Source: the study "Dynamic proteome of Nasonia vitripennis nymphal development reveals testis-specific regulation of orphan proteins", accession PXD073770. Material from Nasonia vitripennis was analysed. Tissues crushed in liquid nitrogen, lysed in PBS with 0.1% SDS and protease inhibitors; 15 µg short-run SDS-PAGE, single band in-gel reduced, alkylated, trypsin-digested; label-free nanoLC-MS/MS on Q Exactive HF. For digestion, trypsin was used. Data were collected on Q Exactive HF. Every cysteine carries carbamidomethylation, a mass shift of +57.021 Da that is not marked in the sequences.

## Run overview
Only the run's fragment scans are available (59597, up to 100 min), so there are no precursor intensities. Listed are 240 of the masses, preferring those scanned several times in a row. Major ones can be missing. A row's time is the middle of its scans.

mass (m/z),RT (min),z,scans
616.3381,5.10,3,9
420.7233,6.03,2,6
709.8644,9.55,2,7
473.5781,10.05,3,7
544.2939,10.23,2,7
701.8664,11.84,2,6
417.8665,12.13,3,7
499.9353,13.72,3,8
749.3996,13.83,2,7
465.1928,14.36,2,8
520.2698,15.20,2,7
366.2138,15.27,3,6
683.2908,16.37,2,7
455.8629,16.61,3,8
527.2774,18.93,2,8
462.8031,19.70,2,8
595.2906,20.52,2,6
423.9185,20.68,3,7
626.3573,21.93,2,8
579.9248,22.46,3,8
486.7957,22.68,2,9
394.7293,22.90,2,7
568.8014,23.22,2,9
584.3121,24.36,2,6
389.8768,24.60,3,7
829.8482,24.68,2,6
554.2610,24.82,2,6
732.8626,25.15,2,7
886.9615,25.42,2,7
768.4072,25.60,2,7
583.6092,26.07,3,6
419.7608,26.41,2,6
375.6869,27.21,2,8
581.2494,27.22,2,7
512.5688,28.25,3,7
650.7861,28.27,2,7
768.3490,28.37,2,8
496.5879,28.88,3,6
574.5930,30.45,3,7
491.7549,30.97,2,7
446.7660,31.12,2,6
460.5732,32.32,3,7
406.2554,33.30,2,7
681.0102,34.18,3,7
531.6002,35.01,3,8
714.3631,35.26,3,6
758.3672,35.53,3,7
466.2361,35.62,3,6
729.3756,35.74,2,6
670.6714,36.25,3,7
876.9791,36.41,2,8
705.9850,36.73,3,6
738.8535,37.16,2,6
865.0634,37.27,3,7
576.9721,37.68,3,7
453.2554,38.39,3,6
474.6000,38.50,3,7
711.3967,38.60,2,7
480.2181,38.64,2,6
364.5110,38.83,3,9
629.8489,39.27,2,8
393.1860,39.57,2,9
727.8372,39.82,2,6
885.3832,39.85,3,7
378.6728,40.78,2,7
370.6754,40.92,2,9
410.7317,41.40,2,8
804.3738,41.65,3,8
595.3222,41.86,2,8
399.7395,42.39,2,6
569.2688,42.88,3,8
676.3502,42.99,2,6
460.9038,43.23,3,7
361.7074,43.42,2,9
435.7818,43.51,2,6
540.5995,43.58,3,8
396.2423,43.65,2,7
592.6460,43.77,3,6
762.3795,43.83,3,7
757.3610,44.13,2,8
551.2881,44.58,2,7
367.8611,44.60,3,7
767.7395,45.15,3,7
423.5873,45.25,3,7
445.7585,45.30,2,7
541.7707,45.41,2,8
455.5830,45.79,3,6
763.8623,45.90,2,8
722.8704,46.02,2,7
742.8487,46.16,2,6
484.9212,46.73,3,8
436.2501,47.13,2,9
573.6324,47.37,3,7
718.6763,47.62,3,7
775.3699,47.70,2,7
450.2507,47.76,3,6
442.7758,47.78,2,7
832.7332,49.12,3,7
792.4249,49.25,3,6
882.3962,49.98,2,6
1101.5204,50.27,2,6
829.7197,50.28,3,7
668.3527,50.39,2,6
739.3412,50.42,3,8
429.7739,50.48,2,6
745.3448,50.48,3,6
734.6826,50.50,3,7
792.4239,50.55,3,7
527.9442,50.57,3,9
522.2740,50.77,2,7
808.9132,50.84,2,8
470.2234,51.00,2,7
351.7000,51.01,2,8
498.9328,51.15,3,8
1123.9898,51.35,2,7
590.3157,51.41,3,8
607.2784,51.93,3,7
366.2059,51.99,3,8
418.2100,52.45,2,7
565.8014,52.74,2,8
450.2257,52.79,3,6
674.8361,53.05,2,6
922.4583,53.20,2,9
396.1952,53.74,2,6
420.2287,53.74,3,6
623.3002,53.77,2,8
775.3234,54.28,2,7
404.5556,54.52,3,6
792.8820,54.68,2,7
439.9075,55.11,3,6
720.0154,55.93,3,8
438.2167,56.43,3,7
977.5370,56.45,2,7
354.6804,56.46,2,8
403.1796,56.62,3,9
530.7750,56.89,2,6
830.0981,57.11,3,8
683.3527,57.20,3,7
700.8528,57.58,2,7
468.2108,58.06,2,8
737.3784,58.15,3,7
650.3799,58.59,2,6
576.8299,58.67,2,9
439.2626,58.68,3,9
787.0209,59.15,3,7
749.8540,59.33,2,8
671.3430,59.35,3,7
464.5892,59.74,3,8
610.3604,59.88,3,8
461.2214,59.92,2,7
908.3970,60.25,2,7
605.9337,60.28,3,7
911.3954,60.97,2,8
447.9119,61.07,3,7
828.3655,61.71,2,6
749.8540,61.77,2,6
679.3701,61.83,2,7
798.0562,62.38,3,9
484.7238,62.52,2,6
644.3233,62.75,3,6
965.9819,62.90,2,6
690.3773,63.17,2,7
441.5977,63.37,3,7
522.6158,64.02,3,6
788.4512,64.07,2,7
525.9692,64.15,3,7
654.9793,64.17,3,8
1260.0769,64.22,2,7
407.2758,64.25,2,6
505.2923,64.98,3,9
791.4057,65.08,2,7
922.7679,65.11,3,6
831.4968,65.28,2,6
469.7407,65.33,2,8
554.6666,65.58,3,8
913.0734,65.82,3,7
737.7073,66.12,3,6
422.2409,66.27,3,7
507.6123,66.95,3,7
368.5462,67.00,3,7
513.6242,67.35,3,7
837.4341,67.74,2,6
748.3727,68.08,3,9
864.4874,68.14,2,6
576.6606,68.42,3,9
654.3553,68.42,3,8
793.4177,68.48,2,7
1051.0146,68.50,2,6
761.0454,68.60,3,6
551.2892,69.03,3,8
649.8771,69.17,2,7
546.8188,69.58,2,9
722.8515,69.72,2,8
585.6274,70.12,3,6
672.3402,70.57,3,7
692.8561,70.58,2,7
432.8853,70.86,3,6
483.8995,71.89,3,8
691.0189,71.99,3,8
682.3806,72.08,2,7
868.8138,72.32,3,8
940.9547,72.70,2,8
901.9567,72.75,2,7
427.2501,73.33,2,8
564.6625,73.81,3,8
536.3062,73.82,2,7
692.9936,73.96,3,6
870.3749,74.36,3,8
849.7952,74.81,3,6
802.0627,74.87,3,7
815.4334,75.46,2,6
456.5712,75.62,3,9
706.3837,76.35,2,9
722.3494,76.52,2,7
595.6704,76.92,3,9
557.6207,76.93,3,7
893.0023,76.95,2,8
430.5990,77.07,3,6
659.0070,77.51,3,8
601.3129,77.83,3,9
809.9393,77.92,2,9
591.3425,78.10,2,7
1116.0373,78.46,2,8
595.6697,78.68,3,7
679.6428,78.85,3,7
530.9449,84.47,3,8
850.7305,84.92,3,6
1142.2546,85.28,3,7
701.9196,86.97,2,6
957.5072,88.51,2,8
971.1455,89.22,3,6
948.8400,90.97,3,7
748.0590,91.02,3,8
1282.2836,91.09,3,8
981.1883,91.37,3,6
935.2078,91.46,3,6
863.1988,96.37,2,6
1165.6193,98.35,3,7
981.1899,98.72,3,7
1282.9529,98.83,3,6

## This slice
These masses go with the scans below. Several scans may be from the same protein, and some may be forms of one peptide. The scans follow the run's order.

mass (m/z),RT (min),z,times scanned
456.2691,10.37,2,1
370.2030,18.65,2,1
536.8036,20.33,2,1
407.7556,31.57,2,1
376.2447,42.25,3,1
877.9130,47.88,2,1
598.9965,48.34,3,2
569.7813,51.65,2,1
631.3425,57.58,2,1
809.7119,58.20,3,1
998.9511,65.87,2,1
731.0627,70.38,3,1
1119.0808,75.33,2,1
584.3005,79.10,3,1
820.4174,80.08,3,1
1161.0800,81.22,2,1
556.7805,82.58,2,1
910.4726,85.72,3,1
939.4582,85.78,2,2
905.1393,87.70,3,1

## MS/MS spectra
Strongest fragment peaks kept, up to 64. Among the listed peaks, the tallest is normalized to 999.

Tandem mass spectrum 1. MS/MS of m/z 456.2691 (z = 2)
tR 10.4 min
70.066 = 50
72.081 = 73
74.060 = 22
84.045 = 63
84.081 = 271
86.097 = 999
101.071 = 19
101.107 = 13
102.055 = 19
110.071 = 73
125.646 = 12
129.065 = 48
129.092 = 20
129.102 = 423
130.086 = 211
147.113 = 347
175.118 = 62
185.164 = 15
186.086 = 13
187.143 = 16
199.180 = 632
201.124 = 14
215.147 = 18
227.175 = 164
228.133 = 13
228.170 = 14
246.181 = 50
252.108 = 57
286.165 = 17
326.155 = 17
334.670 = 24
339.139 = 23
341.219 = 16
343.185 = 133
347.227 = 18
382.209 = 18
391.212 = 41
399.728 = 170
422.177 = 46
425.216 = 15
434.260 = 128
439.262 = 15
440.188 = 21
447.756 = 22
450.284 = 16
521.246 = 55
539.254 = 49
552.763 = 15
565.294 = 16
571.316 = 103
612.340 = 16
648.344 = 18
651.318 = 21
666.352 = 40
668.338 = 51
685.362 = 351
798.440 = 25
Peaks accounted for: {"147.113": "y1", "246.181": "y2", "347.227": "y3", "434.260": "y4", "571.316": "y5", "286.165": "y5^2", "685.362": "y6", "343.185": "y6^2", "798.440": "y7", "399.728": "y7^2", "227.175": "b2", "341.219": "b3", "666.352": "b6", "129.102": "y1-H2O", "130.086": "y1-NH3", "228.170": "y2-H2O", "668.338": "y6-NH3", "334.670": "y6-NH3^2", "391.212": "y7-NH3^2", "648.344": "b6-H2O", "199.180": "a2", "447.756": "prec-NH3^2", "201.124": "internal TV", "228.133": "internal IN", "252.108": "internal NH", "339.139": "internal NHS", "425.216": "internal HSTV", "440.188": "internal NHST", "72.081": "Imm-V", "74.060": "Imm-T", "84.081": "Imm-K-NH3", "86.097": "Imm-L/I", "101.107": "Imm-K", "110.071": "Imm-H"}
Call: LINHSTVK
Reliability: 99%

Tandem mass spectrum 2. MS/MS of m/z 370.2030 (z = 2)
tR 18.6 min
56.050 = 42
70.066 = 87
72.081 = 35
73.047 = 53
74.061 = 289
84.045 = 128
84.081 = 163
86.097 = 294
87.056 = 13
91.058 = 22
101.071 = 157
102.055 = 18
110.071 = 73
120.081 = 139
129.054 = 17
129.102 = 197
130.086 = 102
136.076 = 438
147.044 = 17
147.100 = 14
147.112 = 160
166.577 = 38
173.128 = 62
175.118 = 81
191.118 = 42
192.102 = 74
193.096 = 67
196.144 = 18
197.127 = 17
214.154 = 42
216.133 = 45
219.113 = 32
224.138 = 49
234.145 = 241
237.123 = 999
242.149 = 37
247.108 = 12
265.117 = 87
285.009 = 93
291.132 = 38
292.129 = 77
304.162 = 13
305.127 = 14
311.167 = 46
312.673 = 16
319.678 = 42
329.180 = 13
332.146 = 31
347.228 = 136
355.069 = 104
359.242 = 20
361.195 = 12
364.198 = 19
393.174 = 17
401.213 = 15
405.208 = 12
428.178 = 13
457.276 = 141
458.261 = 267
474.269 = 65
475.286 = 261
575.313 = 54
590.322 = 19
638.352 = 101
Peaks accounted for: {"147.112": "y1", "475.286": "y5", "638.352": "y6", "319.678": "y6^2", "265.117": "b2", "129.102": "y1-H2O", "130.086": "y1-NH3", "457.276": "y5-H2O", "458.261": "y5-NH3", "311.167": "y6-NH3^2", "247.108": "b2-H2O", "74.061": "a1", "237.123": "a2", "361.195": "prec-H2O^2", "329.180": "internal GLGT", "84.081": "Imm-K-NH3", "86.097": "Imm-L/I", "136.076": "Imm-Y"}
Call: TYGLGTK
Reliability: 60%

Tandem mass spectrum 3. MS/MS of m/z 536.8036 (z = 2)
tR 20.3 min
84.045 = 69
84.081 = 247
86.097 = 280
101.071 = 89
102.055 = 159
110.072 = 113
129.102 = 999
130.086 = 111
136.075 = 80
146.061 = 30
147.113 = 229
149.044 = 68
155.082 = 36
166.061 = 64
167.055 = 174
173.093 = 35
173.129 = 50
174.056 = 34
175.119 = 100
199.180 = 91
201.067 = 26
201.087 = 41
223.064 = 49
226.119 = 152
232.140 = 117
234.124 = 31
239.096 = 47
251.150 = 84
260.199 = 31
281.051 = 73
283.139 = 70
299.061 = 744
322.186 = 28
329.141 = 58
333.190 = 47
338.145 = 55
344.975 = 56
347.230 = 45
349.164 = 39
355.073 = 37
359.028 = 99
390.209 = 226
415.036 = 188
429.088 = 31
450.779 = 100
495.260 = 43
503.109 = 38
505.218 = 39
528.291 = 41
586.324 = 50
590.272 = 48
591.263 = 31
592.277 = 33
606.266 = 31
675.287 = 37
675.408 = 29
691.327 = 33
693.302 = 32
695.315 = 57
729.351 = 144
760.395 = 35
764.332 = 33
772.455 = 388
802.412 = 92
Peaks accounted for: {"147.113": "y1", "260.199": "y2", "347.230": "y3", "675.408": "y6", "772.455": "y7", "450.779": "y8^2", "129.102": "y1-H2O", "130.086": "y1-NH3", "283.139": "b3-H2O", "528.291": "prec-NH3^2", "84.081": "Imm-K-NH3", "86.097": "Imm-L/I"}
Call: GDKPNTLSIK
Reliability: 99%

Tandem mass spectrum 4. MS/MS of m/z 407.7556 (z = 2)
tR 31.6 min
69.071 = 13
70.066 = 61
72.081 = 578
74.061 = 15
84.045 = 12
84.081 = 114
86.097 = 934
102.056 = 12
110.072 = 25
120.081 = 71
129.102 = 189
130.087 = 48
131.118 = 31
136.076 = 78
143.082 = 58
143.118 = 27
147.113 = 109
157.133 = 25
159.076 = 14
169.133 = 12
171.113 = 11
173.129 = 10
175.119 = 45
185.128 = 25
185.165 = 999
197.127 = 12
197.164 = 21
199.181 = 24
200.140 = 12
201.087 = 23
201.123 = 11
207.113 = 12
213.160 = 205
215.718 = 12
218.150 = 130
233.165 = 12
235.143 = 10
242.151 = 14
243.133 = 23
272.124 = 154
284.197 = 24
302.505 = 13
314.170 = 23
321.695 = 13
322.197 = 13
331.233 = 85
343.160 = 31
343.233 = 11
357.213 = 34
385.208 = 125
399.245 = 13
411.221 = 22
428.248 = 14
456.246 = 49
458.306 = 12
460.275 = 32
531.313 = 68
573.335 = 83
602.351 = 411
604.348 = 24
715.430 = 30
Peaks accounted for: {"147.113": "y1", "218.150": "y2", "331.233": "y3", "460.275": "y4", "531.313": "y5", "602.351": "y6", "715.430": "y7", "213.160": "b2", "284.197": "b3", "129.102": "y1-H2O", "130.087": "y1-NH3", "200.140": "y2-H2O", "201.123": "y2-NH3", "185.165": "a2", "399.245": "prec-NH3^2", "143.082": "internal AA", "157.133": "internal IA-CO", "185.128": "internal IA", "201.087": "internal AE", "243.133": "internal EL", "272.124": "internal AAE", "314.170": "internal AEL", "385.208": "internal IAAE", "72.081": "Imm-V", "84.045": "Imm-E-H2O", "84.081": "Imm-K-NH3", "86.097": "Imm-L/I", "102.056": "Imm-E"}
Call: VIAAELAK
Reliability: 99%

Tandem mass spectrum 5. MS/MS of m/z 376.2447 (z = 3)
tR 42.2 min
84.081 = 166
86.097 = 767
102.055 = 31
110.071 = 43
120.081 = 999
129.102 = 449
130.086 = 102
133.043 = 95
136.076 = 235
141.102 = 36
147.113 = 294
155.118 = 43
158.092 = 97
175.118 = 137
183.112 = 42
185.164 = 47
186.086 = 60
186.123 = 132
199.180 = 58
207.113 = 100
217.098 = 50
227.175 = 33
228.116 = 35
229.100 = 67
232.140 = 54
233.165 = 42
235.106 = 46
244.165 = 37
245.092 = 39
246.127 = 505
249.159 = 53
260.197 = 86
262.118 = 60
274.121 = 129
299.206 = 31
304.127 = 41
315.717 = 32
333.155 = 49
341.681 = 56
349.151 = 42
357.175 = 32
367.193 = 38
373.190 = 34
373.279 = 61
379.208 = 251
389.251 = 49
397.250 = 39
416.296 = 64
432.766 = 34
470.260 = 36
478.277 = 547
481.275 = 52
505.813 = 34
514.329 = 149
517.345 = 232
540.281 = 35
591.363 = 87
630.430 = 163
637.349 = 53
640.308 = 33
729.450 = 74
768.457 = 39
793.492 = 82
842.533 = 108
Peaks accounted for: {"147.113": "y1", "260.197": "y2", "373.279": "y3", "729.450": "y6", "842.533": "y7", "514.329": "y9^2", "130.086": "y1-NH3", "505.813": "y9-NH3^2", "129.102": "a2", "299.206": "internal GKI", "357.175": "internal INE", "470.260": "internal INEI", "84.081": "Imm-K-NH3", "86.097": "Imm-L/I", "102.055": "Imm-E"}
Call: VGKINEILIK
Reliability: 99%
Apparently also in the isolation window: FNAYITLRK, charge 3, m/z 375.89; its peaks: b2 262.118, b3 333.155, y3 416.296, y4 517.345, y5 630.430, y6 793.492

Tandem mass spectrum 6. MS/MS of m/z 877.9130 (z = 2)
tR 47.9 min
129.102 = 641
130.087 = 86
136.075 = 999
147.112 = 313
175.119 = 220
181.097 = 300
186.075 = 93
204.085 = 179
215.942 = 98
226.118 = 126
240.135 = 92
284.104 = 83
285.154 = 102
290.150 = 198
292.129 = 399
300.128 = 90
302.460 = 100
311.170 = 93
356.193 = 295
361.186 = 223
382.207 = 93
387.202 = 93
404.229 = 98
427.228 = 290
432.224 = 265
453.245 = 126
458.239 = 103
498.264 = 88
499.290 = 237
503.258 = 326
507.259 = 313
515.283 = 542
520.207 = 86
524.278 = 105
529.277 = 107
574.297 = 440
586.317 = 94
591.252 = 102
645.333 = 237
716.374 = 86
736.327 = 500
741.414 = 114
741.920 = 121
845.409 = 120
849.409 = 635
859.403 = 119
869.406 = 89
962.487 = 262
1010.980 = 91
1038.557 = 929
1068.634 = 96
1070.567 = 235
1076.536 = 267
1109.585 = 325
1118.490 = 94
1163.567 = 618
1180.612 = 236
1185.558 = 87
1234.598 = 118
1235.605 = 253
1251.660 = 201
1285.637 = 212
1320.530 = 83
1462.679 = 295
Peaks accounted for: {"147.112": "y1", "507.259": "y4", "736.327": "y6", "849.409": "y7", "962.487": "y8", "1076.536": "y9", "1163.567": "y10", "1234.598": "y11", "1462.679": "y13", "292.129": "b2", "520.207": "b4", "591.252": "b5", "129.102": "y1-H2O", "130.087": "y1-NH3", "300.128": "internal NNA", "136.075": "Imm-Y", "1235.605": "y11 13C"}
Call: YQNNASNIINDSCIK picked at isotope +1
Reliability: 99%

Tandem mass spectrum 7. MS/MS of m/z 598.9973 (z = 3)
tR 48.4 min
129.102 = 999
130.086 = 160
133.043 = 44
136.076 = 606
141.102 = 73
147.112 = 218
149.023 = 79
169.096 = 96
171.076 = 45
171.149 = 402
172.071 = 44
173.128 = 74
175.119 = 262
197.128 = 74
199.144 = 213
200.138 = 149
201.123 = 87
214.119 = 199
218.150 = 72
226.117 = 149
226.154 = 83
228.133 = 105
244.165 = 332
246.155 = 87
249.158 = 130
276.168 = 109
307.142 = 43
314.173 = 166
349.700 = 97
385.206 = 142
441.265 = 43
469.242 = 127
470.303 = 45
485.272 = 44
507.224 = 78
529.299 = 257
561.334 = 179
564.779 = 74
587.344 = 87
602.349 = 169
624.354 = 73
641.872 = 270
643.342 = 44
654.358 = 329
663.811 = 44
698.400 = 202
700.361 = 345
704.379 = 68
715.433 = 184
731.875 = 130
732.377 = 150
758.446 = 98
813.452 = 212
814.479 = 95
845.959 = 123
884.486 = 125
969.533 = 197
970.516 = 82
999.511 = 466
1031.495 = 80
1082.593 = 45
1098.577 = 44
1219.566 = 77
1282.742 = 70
Relative to scan 4, this peptide measures about 980.47 Da heavier. The peaks in common include scan 4's y1, y2, y6 and y7.
Peaks accounted for: {"147.112": "y1", "218.150": "y2", "602.349": "y6", "715.433": "y7", "1282.742": "y12", "641.872": "y12^2", "172.071": "b2", "129.102": "y1-H2O", "130.086": "y1-NH3", "200.138": "y2-H2O", "201.123": "y2-NH3"}
Call: NGNNLPENKVIAAELAK
Reliability: 90%

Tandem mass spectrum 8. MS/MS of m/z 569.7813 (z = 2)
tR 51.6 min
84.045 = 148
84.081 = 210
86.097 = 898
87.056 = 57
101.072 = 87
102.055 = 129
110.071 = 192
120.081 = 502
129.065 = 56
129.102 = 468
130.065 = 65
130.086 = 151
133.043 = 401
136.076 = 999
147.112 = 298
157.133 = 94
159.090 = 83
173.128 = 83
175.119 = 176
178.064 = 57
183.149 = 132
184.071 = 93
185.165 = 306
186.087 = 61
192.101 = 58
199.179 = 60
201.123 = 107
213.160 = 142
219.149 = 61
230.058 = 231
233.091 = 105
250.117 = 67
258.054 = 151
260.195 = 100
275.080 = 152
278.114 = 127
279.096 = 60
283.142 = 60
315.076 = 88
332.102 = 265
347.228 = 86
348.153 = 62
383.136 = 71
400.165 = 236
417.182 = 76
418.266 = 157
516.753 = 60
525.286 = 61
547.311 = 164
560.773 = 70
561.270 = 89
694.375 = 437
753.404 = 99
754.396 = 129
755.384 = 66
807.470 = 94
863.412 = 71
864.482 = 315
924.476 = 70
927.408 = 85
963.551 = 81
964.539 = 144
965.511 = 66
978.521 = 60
Peaks accounted for: {"147.112": "y1", "260.195": "y2", "347.228": "y3", "418.266": "y4", "547.311": "y5", "694.375": "y6", "864.482": "y8", "978.521": "y9", "275.080": "b2", "332.102": "b3", "129.102": "y1-H2O", "130.086": "y1-NH3", "258.054": "b2-NH3", "315.076": "b3-NH3", "133.043": "a1", "560.773": "prec-H2O^2", "561.270": "prec-NH3^2", "173.128": "internal SI-CO", "201.123": "internal SI", "348.153": "internal FEA", "84.045": "Imm-E-H2O", "84.081": "Imm-K-NH3", "86.097": "Imm-L/I", "87.056": "Imm-N", "102.055": "Imm-E", "120.081": "Imm-F"}
Call: CNGLFEASIK
Reliability: 99%

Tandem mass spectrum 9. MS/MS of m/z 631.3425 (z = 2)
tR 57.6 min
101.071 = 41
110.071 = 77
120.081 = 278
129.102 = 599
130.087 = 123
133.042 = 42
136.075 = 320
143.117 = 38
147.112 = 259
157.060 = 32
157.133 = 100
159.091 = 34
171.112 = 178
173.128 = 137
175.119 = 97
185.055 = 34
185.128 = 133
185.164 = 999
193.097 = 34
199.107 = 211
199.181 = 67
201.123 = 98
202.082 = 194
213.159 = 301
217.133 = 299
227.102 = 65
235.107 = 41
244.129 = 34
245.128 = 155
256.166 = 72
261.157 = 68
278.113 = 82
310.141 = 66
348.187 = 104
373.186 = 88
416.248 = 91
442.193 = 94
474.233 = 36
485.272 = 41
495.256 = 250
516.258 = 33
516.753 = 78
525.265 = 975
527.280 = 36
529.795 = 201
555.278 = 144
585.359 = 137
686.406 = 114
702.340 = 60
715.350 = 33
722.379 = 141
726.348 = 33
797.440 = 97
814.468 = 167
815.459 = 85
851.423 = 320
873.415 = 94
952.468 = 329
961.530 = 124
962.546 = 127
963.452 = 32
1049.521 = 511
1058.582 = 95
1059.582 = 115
Peaks accounted for: {"147.112": "y1", "261.157": "y2", "348.187": "y3", "495.256": "y4", "722.379": "y6", "851.423": "y7", "952.468": "y8", "1049.521": "y9", "525.265": "y9^2", "213.159": "b2", "129.102": "y1-H2O", "130.087": "y1-NH3", "244.129": "y2-NH3", "516.258": "y9-H2O^2", "516.753": "y9-NH3^2", "185.164": "a2", "171.112": "internal PT-CO", "199.107": "internal PT", "235.107": "internal FS", "442.193": "internal PTEN", "555.278": "internal PTENI", "702.340": "internal PTENIF", "120.081": "Imm-F"}
Call: VIPTENIFSNK
Reliability: 99%
Apparently also in the isolation window: SNPFQTPELVK, charge 2, m/z 630.34; its peaks: b2 202.082, y5 585.359, y6 686.406, y7 814.468, y8 961.530, y9 1058.582

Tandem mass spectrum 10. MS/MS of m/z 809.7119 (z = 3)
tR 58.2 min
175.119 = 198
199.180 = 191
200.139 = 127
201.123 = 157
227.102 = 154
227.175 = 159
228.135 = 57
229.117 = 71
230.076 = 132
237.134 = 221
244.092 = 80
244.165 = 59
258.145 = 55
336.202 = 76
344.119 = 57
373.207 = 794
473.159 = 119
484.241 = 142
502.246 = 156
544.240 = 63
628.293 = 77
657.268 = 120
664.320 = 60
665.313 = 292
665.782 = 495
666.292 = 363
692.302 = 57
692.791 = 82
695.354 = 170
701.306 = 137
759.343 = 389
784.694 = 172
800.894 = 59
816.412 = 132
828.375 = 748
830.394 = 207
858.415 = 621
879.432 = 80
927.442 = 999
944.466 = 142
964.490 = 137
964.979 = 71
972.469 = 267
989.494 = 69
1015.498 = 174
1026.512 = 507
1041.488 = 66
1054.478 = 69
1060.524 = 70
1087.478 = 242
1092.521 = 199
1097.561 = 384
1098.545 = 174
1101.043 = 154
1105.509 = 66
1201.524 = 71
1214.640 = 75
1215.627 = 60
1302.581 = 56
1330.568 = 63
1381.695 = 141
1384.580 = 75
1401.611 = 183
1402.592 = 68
Peaks accounted for: {"373.207": "y3", "502.246": "y4", "665.313": "y5", "828.375": "y6", "927.442": "y7", "1026.512": "y8", "1097.561": "y9", "228.135": "b2", "628.293": "b5", "759.343": "b6", "858.415": "b7", "972.469": "b8", "1087.478": "b9", "544.240": "b9^2", "1201.524": "b10", "1330.568": "b11", "665.782": "b11^2", "1401.611": "b12", "701.306": "b12^2", "258.145": "y2-H2O", "484.241": "y4-H2O", "657.268": "b11-NH3^2", "1384.580": "b12-NH3", "692.302": "b12-H2O^2", "692.791": "b12-NH3^2", "200.139": "a2", "944.466": "a8", "227.102": "internal EP", "230.076": "internal ND", "244.092": "internal NE", "344.119": "internal NDN", "473.159": "internal NDNE"}
Call: NIRDEMVNDNEAVVYYEPEK
Reliability: 99%

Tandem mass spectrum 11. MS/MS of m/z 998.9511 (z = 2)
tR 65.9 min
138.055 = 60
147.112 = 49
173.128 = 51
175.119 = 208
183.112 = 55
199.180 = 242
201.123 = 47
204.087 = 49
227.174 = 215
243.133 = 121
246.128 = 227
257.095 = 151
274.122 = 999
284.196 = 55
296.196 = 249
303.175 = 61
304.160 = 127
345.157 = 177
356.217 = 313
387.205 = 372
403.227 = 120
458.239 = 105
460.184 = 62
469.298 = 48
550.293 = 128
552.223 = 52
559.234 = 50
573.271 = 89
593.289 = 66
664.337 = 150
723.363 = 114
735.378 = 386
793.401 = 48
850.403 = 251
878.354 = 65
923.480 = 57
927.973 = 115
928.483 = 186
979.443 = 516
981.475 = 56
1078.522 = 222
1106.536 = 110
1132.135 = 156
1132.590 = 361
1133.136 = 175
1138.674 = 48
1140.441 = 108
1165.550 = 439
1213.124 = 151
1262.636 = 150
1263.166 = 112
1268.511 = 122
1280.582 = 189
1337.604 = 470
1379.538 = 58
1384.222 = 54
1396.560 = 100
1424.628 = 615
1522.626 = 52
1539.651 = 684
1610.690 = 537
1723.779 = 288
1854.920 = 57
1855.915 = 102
Peaks accounted for: {"175.119": "y1", "304.160": "y2", "403.227": "y3", "550.293": "y4", "664.337": "y5", "735.378": "y6", "850.403": "y7", "979.443": "y8", "1078.522": "y9", "1165.550": "y10", "1280.582": "y11", "1337.604": "y12", "1424.628": "y13", "1539.651": "y14", "1610.690": "y15", "1723.779": "y16", "274.122": "b2", "387.205": "b3", "458.239": "b4", "573.271": "b5", "1522.626": "y14-NH3", "246.128": "a2", "345.157": "internal CLA", "460.184": "internal CLAD"}
Call: LCLADSGDSVEDANFVER
Reliability: 99%

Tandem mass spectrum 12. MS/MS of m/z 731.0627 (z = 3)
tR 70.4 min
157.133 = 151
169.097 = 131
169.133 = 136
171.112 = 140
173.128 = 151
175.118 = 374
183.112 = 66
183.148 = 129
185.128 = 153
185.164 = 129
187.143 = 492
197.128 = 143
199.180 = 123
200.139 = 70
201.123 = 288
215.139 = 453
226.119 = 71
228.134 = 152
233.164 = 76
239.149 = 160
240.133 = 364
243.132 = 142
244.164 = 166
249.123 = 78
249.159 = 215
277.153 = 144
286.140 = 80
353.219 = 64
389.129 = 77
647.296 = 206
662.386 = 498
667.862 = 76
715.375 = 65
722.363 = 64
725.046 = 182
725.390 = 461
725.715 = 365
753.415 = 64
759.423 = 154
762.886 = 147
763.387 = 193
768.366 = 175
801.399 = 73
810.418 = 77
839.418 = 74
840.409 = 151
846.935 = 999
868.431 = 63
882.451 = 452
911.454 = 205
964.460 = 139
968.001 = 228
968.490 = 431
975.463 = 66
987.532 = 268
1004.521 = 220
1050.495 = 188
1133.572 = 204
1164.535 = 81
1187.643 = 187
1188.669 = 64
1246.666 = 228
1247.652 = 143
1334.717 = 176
Peaks accounted for: {"175.118": "y1", "759.423": "y6", "987.532": "y8", "1187.643": "y10", "1334.717": "y11", "667.862": "y11^2", "810.418": "y14^2", "911.454": "y16^2", "968.001": "y17^2", "1004.521": "b9", "243.132": "y4-NH3^2", "239.149": "b2-H2O", "240.133": "b2-NH3", "353.219": "b3-NH3", "839.418": "b8-H2O", "840.409": "b8-NH3", "725.046": "prec-H2O^3", "725.390": "prec-NH3^3", "389.129": "internal SDDA"}
Call: QKLSDDAVFSLDLEKEVVR
Reliability: 90%

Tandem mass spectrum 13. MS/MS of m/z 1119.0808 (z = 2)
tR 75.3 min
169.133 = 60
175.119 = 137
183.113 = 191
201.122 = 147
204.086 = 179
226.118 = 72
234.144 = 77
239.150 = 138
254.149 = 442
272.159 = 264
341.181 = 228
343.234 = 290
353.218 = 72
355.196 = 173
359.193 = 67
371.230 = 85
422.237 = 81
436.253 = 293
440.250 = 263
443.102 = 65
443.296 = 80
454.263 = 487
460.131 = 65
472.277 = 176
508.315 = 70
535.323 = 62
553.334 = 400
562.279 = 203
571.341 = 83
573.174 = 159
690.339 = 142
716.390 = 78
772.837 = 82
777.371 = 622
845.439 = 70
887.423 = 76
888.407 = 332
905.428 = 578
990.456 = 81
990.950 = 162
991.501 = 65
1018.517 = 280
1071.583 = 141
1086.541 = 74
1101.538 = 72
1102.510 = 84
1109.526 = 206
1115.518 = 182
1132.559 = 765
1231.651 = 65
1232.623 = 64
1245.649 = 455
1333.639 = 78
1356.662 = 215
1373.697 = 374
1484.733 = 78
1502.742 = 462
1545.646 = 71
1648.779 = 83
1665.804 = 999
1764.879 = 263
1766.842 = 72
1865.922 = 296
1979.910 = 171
Peaks accounted for: {"562.279": "y5", "690.339": "y6", "777.371": "y7", "905.428": "y8", "1018.517": "y9", "1132.559": "y10", "1245.649": "y11", "1373.697": "y12", "1502.742": "y13", "1665.804": "y14", "1764.879": "y15", "1865.922": "y16", "201.122": "b2", "272.159": "b3", "371.230": "b4", "472.277": "b5", "571.341": "b6", "991.501": "b9", "887.423": "y8-H2O", "888.407": "y8-NH3", "1115.518": "y10-NH3", "1356.662": "y12-NH3", "1484.733": "y13-H2O", "1648.779": "y14-NH3", "183.113": "b2-H2O", "254.149": "b3-H2O", "353.218": "b4-H2O", "454.263": "b5-H2O", "553.334": "b6-H2O", "716.390": "b7-H2O", "845.439": "b8-H2O", "343.234": "a4", "359.193": "internal SAVT"}
Call: LSAVTVYEQLNIQSQNDSVK picked at isotope +1
Reliability: 99%

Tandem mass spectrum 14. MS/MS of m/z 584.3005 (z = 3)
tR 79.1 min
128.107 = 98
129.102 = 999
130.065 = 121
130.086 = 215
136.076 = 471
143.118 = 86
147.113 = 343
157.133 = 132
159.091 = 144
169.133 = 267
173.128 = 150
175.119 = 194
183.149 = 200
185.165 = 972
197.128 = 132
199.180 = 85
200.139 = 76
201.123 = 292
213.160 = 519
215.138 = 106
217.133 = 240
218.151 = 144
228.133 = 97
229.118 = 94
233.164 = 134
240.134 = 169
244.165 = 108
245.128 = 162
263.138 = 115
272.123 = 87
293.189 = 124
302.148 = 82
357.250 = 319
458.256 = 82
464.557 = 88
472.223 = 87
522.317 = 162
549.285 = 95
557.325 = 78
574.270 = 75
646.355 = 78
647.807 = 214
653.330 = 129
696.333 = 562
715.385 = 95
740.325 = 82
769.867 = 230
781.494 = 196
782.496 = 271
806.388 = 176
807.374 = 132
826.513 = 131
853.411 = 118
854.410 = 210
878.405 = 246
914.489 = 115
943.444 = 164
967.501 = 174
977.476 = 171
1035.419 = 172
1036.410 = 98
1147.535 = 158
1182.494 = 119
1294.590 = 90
Peaks accounted for: {"147.113": "y1", "357.250": "y3", "646.355": "y6", "806.388": "y7", "943.444": "y8", "472.223": "y8^2", "1147.535": "y10", "574.270": "y10^2", "1294.590": "y11", "647.807": "y11^2", "696.333": "y12^2", "464.557": "y12^3", "769.867": "y13^2", "213.160": "b2", "129.102": "y1-H2O", "130.086": "y1-NH3", "185.165": "a2", "302.148": "internal PFG"}
Call: VLFPFGFHCTGMPIK
Reliability: 99%

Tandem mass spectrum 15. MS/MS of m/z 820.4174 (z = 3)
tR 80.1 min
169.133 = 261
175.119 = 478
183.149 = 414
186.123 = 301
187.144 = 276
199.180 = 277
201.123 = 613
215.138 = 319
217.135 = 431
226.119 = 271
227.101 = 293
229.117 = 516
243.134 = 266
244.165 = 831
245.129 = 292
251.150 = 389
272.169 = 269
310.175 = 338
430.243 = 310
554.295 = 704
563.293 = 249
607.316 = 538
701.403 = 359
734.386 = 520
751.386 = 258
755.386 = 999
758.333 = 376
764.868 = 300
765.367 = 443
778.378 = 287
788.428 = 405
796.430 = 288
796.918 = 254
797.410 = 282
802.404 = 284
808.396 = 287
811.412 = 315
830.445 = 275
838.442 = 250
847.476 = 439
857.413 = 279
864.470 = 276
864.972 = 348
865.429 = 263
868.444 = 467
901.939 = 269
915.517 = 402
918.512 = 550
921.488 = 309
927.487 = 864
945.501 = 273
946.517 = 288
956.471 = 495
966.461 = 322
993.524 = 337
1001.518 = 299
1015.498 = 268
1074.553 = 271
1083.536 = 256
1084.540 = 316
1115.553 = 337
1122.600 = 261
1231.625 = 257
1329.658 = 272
Peaks accounted for: {"244.165": "y2", "430.243": "y3", "701.403": "y6", "838.442": "y7", "1115.553": "y9", "945.501": "y15^2", "229.117": "b2", "921.488": "b8", "1084.540": "b9", "1231.625": "b10", "811.412": "b13^2", "1015.498": "b17^2", "868.444": "y14-NH3^2", "993.524": "y16-H2O^2", "310.175": "b3-H2O", "802.404": "b13-H2O^2", "201.123": "a2"}
Call: DLVQNHLTYFIYNHTAVWPK
Reliability: 90%

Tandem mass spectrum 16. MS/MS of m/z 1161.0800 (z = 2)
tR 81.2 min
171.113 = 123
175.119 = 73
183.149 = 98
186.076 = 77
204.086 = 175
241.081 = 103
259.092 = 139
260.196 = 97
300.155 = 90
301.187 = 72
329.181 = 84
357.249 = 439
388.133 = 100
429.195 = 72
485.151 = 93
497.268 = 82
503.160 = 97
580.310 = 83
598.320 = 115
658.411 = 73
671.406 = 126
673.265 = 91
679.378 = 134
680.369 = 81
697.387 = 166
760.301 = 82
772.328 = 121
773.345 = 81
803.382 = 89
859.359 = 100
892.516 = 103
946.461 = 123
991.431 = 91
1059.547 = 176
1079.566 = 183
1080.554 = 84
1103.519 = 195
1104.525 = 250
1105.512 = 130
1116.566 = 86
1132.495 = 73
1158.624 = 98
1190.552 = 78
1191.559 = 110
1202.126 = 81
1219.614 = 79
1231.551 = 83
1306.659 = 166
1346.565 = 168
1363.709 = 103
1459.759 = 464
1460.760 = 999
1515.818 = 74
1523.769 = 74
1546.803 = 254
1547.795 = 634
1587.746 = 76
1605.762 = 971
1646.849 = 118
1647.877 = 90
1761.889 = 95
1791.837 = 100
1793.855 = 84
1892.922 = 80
Peaks accounted for: {"260.196": "y2", "658.411": "y6", "892.516": "y8", "1219.614": "y11", "1306.659": "y12", "1605.762": "y15", "803.382": "y15^2", "1791.837": "y17", "1892.922": "y18", "329.181": "b4", "1587.746": "y15-H2O", "598.320": "b7-H2O", "697.387": "b8-H2O", "301.187": "a4"}
Call: GTGIVTSVPSDSPDDYAALVDLK picked at isotope +1
Reliability: 90%

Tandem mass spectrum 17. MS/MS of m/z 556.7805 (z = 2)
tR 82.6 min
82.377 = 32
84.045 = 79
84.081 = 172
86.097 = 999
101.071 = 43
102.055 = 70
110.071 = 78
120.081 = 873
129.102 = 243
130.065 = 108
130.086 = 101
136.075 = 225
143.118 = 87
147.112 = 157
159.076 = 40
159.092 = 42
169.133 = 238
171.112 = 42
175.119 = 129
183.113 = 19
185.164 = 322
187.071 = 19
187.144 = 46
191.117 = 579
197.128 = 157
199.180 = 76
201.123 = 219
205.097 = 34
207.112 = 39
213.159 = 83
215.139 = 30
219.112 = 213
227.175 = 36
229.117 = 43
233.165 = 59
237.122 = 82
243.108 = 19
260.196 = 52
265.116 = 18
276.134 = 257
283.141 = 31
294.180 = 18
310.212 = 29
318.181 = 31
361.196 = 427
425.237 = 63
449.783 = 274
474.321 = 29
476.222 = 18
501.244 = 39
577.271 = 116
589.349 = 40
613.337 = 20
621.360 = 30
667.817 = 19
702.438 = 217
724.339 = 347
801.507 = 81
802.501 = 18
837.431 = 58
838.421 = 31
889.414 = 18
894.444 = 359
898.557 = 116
Peaks accounted for: {"175.119": "y1", "361.196": "y2", "476.222": "y3", "577.271": "y4", "724.339": "y5", "837.431": "y6", "894.444": "y7", "219.112": "b2", "276.134": "b3", "191.117": "a2", "143.118": "internal GL-CO", "171.112": "internal GL", "205.097": "internal FG", "318.181": "internal FGL", "86.097": "Imm-L/I", "120.081": "Imm-F", "159.092": "Imm-W"}
Call: AFGLFTDWR
Reliability: 99%

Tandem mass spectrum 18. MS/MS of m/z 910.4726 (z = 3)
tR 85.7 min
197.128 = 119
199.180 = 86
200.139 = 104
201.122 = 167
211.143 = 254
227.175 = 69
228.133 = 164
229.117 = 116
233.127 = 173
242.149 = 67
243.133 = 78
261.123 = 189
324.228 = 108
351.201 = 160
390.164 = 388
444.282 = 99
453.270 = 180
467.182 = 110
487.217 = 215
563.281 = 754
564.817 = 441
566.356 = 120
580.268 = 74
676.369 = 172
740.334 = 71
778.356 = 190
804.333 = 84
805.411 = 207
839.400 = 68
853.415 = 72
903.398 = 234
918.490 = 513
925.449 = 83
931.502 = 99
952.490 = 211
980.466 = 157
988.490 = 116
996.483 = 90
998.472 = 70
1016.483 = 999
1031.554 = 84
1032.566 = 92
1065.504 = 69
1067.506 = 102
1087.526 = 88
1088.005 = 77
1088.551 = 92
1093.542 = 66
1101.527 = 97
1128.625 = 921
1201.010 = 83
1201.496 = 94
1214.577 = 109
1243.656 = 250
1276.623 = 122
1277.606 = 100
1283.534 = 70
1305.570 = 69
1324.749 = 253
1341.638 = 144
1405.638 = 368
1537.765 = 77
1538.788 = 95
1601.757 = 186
Peaks accounted for: {"351.201": "y3", "563.281": "y5", "676.369": "y6", "805.411": "y7", "918.490": "y8", "1128.625": "y10", "564.817": "y10^2", "1324.749": "y12", "804.333": "b7", "903.398": "b8", "1016.483": "b9", "1405.638": "b12", "1601.757": "b14", "740.334": "b7-CH4SO", "839.400": "b8-CH4SO", "952.490": "b9-CH4SO", "998.472": "b9-H2O", "1341.638": "b12-CH4SO", "1537.765": "b14-CH4SO", "988.490": "a9", "197.128": "internal PV", "199.180": "internal IL-CO", "211.143": "internal LP", "227.175": "internal IL", "233.127": "internal PY-CO", "242.149": "internal GIA", "243.133": "internal LE", "261.123": "internal PY", "324.228": "internal PIL", "390.164": "internal PYE", "453.270": "internal PILE", "487.217": "internal PYEP", "566.356": "internal PILEI"}
Call: YGIADHM[Oxidation]VLPYEPVPILEIPDFGK
Reliability: 90%

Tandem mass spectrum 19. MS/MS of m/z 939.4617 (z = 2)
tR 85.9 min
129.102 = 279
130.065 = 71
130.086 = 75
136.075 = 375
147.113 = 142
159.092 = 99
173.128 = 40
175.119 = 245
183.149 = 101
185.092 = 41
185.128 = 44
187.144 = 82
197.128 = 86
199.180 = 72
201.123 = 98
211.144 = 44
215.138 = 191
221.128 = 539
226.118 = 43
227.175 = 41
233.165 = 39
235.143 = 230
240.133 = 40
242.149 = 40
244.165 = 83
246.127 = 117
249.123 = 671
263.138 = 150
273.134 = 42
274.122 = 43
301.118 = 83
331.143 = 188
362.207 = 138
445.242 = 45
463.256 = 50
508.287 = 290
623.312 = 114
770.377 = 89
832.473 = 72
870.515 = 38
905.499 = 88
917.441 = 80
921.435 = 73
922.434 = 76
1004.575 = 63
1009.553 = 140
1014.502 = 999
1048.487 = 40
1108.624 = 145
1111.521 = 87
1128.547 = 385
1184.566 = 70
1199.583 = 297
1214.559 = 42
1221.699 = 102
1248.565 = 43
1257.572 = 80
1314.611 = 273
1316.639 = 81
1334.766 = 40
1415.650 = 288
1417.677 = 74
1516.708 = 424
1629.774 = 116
Peaks accounted for: {"175.119": "y1", "508.287": "y4", "623.312": "y5", "770.377": "y6", "917.441": "y7", "1014.502": "y8", "1128.547": "y9", "1199.583": "y10", "1314.611": "y11", "1415.650": "y12", "1516.708": "y13", "1629.774": "y14", "249.123": "b2", "362.207": "b3", "463.256": "b4", "1111.521": "y9-NH3", "445.242": "b4-H2O", "221.128": "a2", "187.144": "internal IT-CO", "197.128": "internal IT-H2O", "215.138": "internal IT"}
Call: TFITTDANPFFDSFVR
Reliability: 99%

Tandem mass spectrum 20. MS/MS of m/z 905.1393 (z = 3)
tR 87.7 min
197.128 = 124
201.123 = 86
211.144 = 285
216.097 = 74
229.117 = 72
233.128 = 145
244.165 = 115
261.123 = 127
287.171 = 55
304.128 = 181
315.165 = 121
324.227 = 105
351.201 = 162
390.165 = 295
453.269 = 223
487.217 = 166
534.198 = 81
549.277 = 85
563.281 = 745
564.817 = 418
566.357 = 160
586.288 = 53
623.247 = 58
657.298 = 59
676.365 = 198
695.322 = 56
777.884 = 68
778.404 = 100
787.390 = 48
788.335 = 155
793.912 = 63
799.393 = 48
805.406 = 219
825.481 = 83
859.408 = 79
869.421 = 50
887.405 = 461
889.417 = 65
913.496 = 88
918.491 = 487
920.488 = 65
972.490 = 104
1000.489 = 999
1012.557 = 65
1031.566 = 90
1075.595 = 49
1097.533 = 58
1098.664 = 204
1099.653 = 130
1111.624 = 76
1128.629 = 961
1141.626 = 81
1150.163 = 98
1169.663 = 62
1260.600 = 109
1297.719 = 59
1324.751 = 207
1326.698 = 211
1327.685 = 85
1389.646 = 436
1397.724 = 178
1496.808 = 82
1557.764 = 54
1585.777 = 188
Relative to scan 18, this peptide measures about 16.00 Da lighter. Shared peaks include scan 18's y3, y5, y6, y7, y8, y10, y10^2 and y12. Shifted by that mass: scan 18's b7 to 788.335, b8 to 887.405, b9 to 1000.489, b12 to 1389.646, b14 to 1585.777.
Peaks accounted for: {"351.201": "y3", "563.281": "y5", "676.365": "y6", "805.406": "y7", "918.491": "y8", "1031.566": "y9", "1128.629": "y10", "564.817": "y10^2", "1324.751": "y12", "657.298": "b6", "788.335": "b7", "887.405": "b8", "1000.489": "b9", "1097.533": "b10", "549.277": "b10^2", "1260.600": "b11", "1389.646": "b12", "695.322": "b12^2", "1585.777": "b14", "787.390": "y7-H2O", "859.408": "a8", "972.490": "a9", "1557.764": "a14", "197.128": "internal PV", "211.144": "internal LP", "233.128": "internal PY-CO", "261.123": "internal PY", "324.227": "internal PIL", "390.165": "internal PYE", "453.269": "internal PILE", "487.217": "internal PYEP", "566.357": "internal PILEI", "586.288": "internal PYEPV"}
Call: YGIADHMVLPYEPVPILEIPDFGK
Reliability: 99%
Apparently also in the isolation window: SAGVVAGQEVAAVVAEEPK, charge 2, m/z 905.98; its peaks: b3 216.097, y2 244.165, b4 315.165, b9 799.393, y9 913.496, y10 1012.557, y14 1397.724

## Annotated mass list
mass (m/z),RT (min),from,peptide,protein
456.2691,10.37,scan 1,LINHSTVK,leucine--tRNA ligase (A0A7M7Q8K4)
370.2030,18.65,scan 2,TYGLGTK (uncertain),"leucine--tRNA ligase (A0A7M7Q8K4), if the peptide is right"
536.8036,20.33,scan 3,GDKPNTLSIK,leucine--tRNA ligase (A0A7M7Q8K4)
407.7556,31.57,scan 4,VIAAELAK,leucine--tRNA ligase (A0A7M7Q8K4)
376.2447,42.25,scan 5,VGKINEILIK,leucine--tRNA ligase (A0A7M7Q8K4)
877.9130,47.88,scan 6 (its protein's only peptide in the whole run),YQNNASNIINDSCIK picked at isotope +1,RBR-type E3 ubiquitin transferase (A0A7M7QMI3) (rests on one peptide)
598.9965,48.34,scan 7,NGNNLPENKVIAAELAK,leucine--tRNA ligase (A0A7M7Q8K4)
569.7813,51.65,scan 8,CNGLFEASIK,leucine--tRNA ligase (A0A7M7Q8K4)
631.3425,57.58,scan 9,VIPTENIFSNK,leucine--tRNA ligase (A0A7M7Q8K4)
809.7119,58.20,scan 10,NIRDEMVNDNEAVVYYEPEK,leucine--tRNA ligase (A0A7M7Q8K4)
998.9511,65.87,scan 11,LCLADSGDSVEDANFVER,leucine--tRNA ligase (A0A7M7Q8K4)
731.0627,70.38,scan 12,QKLSDDAVFSLDLEKEVVR,leucine--tRNA ligase (A0A7M7Q8K4)
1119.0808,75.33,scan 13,LSAVTVYEQLNIQSQNDSVK picked at isotope +1,leucine--tRNA ligase (A0A7M7Q8K4)
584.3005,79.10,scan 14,VLFPFGFHCTGMPIK,leucine--tRNA ligase (A0A7M7Q8K4)
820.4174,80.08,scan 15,DLVQNHLTYFIYNHTAVWPK,leucine--tRNA ligase (A0A7M7Q8K4)
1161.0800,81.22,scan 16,GTGIVTSVPSDSPDDYAALVDLK picked at isotope +1,leucine--tRNA ligase (A0A7M7Q8K4)
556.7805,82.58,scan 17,AFGLFTDWR,leucine--tRNA ligase (A0A7M7Q8K4)
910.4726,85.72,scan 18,YGIADHM[Oxidation]VLPYEPVPILEIPDFGK,leucine--tRNA ligase (A0A7M7Q8K4)
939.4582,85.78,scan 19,TFITTDANPFFDSFVR,leucine--tRNA ligase (A0A7M7Q8K4)
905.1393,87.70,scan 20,YGIADHMVLPYEPVPILEIPDFGK,leucine--tRNA ligase (A0A7M7Q8K4)

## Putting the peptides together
- Scans 1, 3, 4, 5, 7, 8, 9, 10, 11, 12, 13, 14, 15, 16, 17, 18, 19 and 20: 17 peptides of leucine--tRNA ligase (A0A7M7Q8K4). These scans cover residues 87-101, 195-203, 205-220, 387-409, 418-461, 495-514, 619-628, 681-700, 746-763, 895-904, 920-927, 971-987, 1086-1095 and 1135-1164 of its 1184 residues. Scan 2 may belong here too.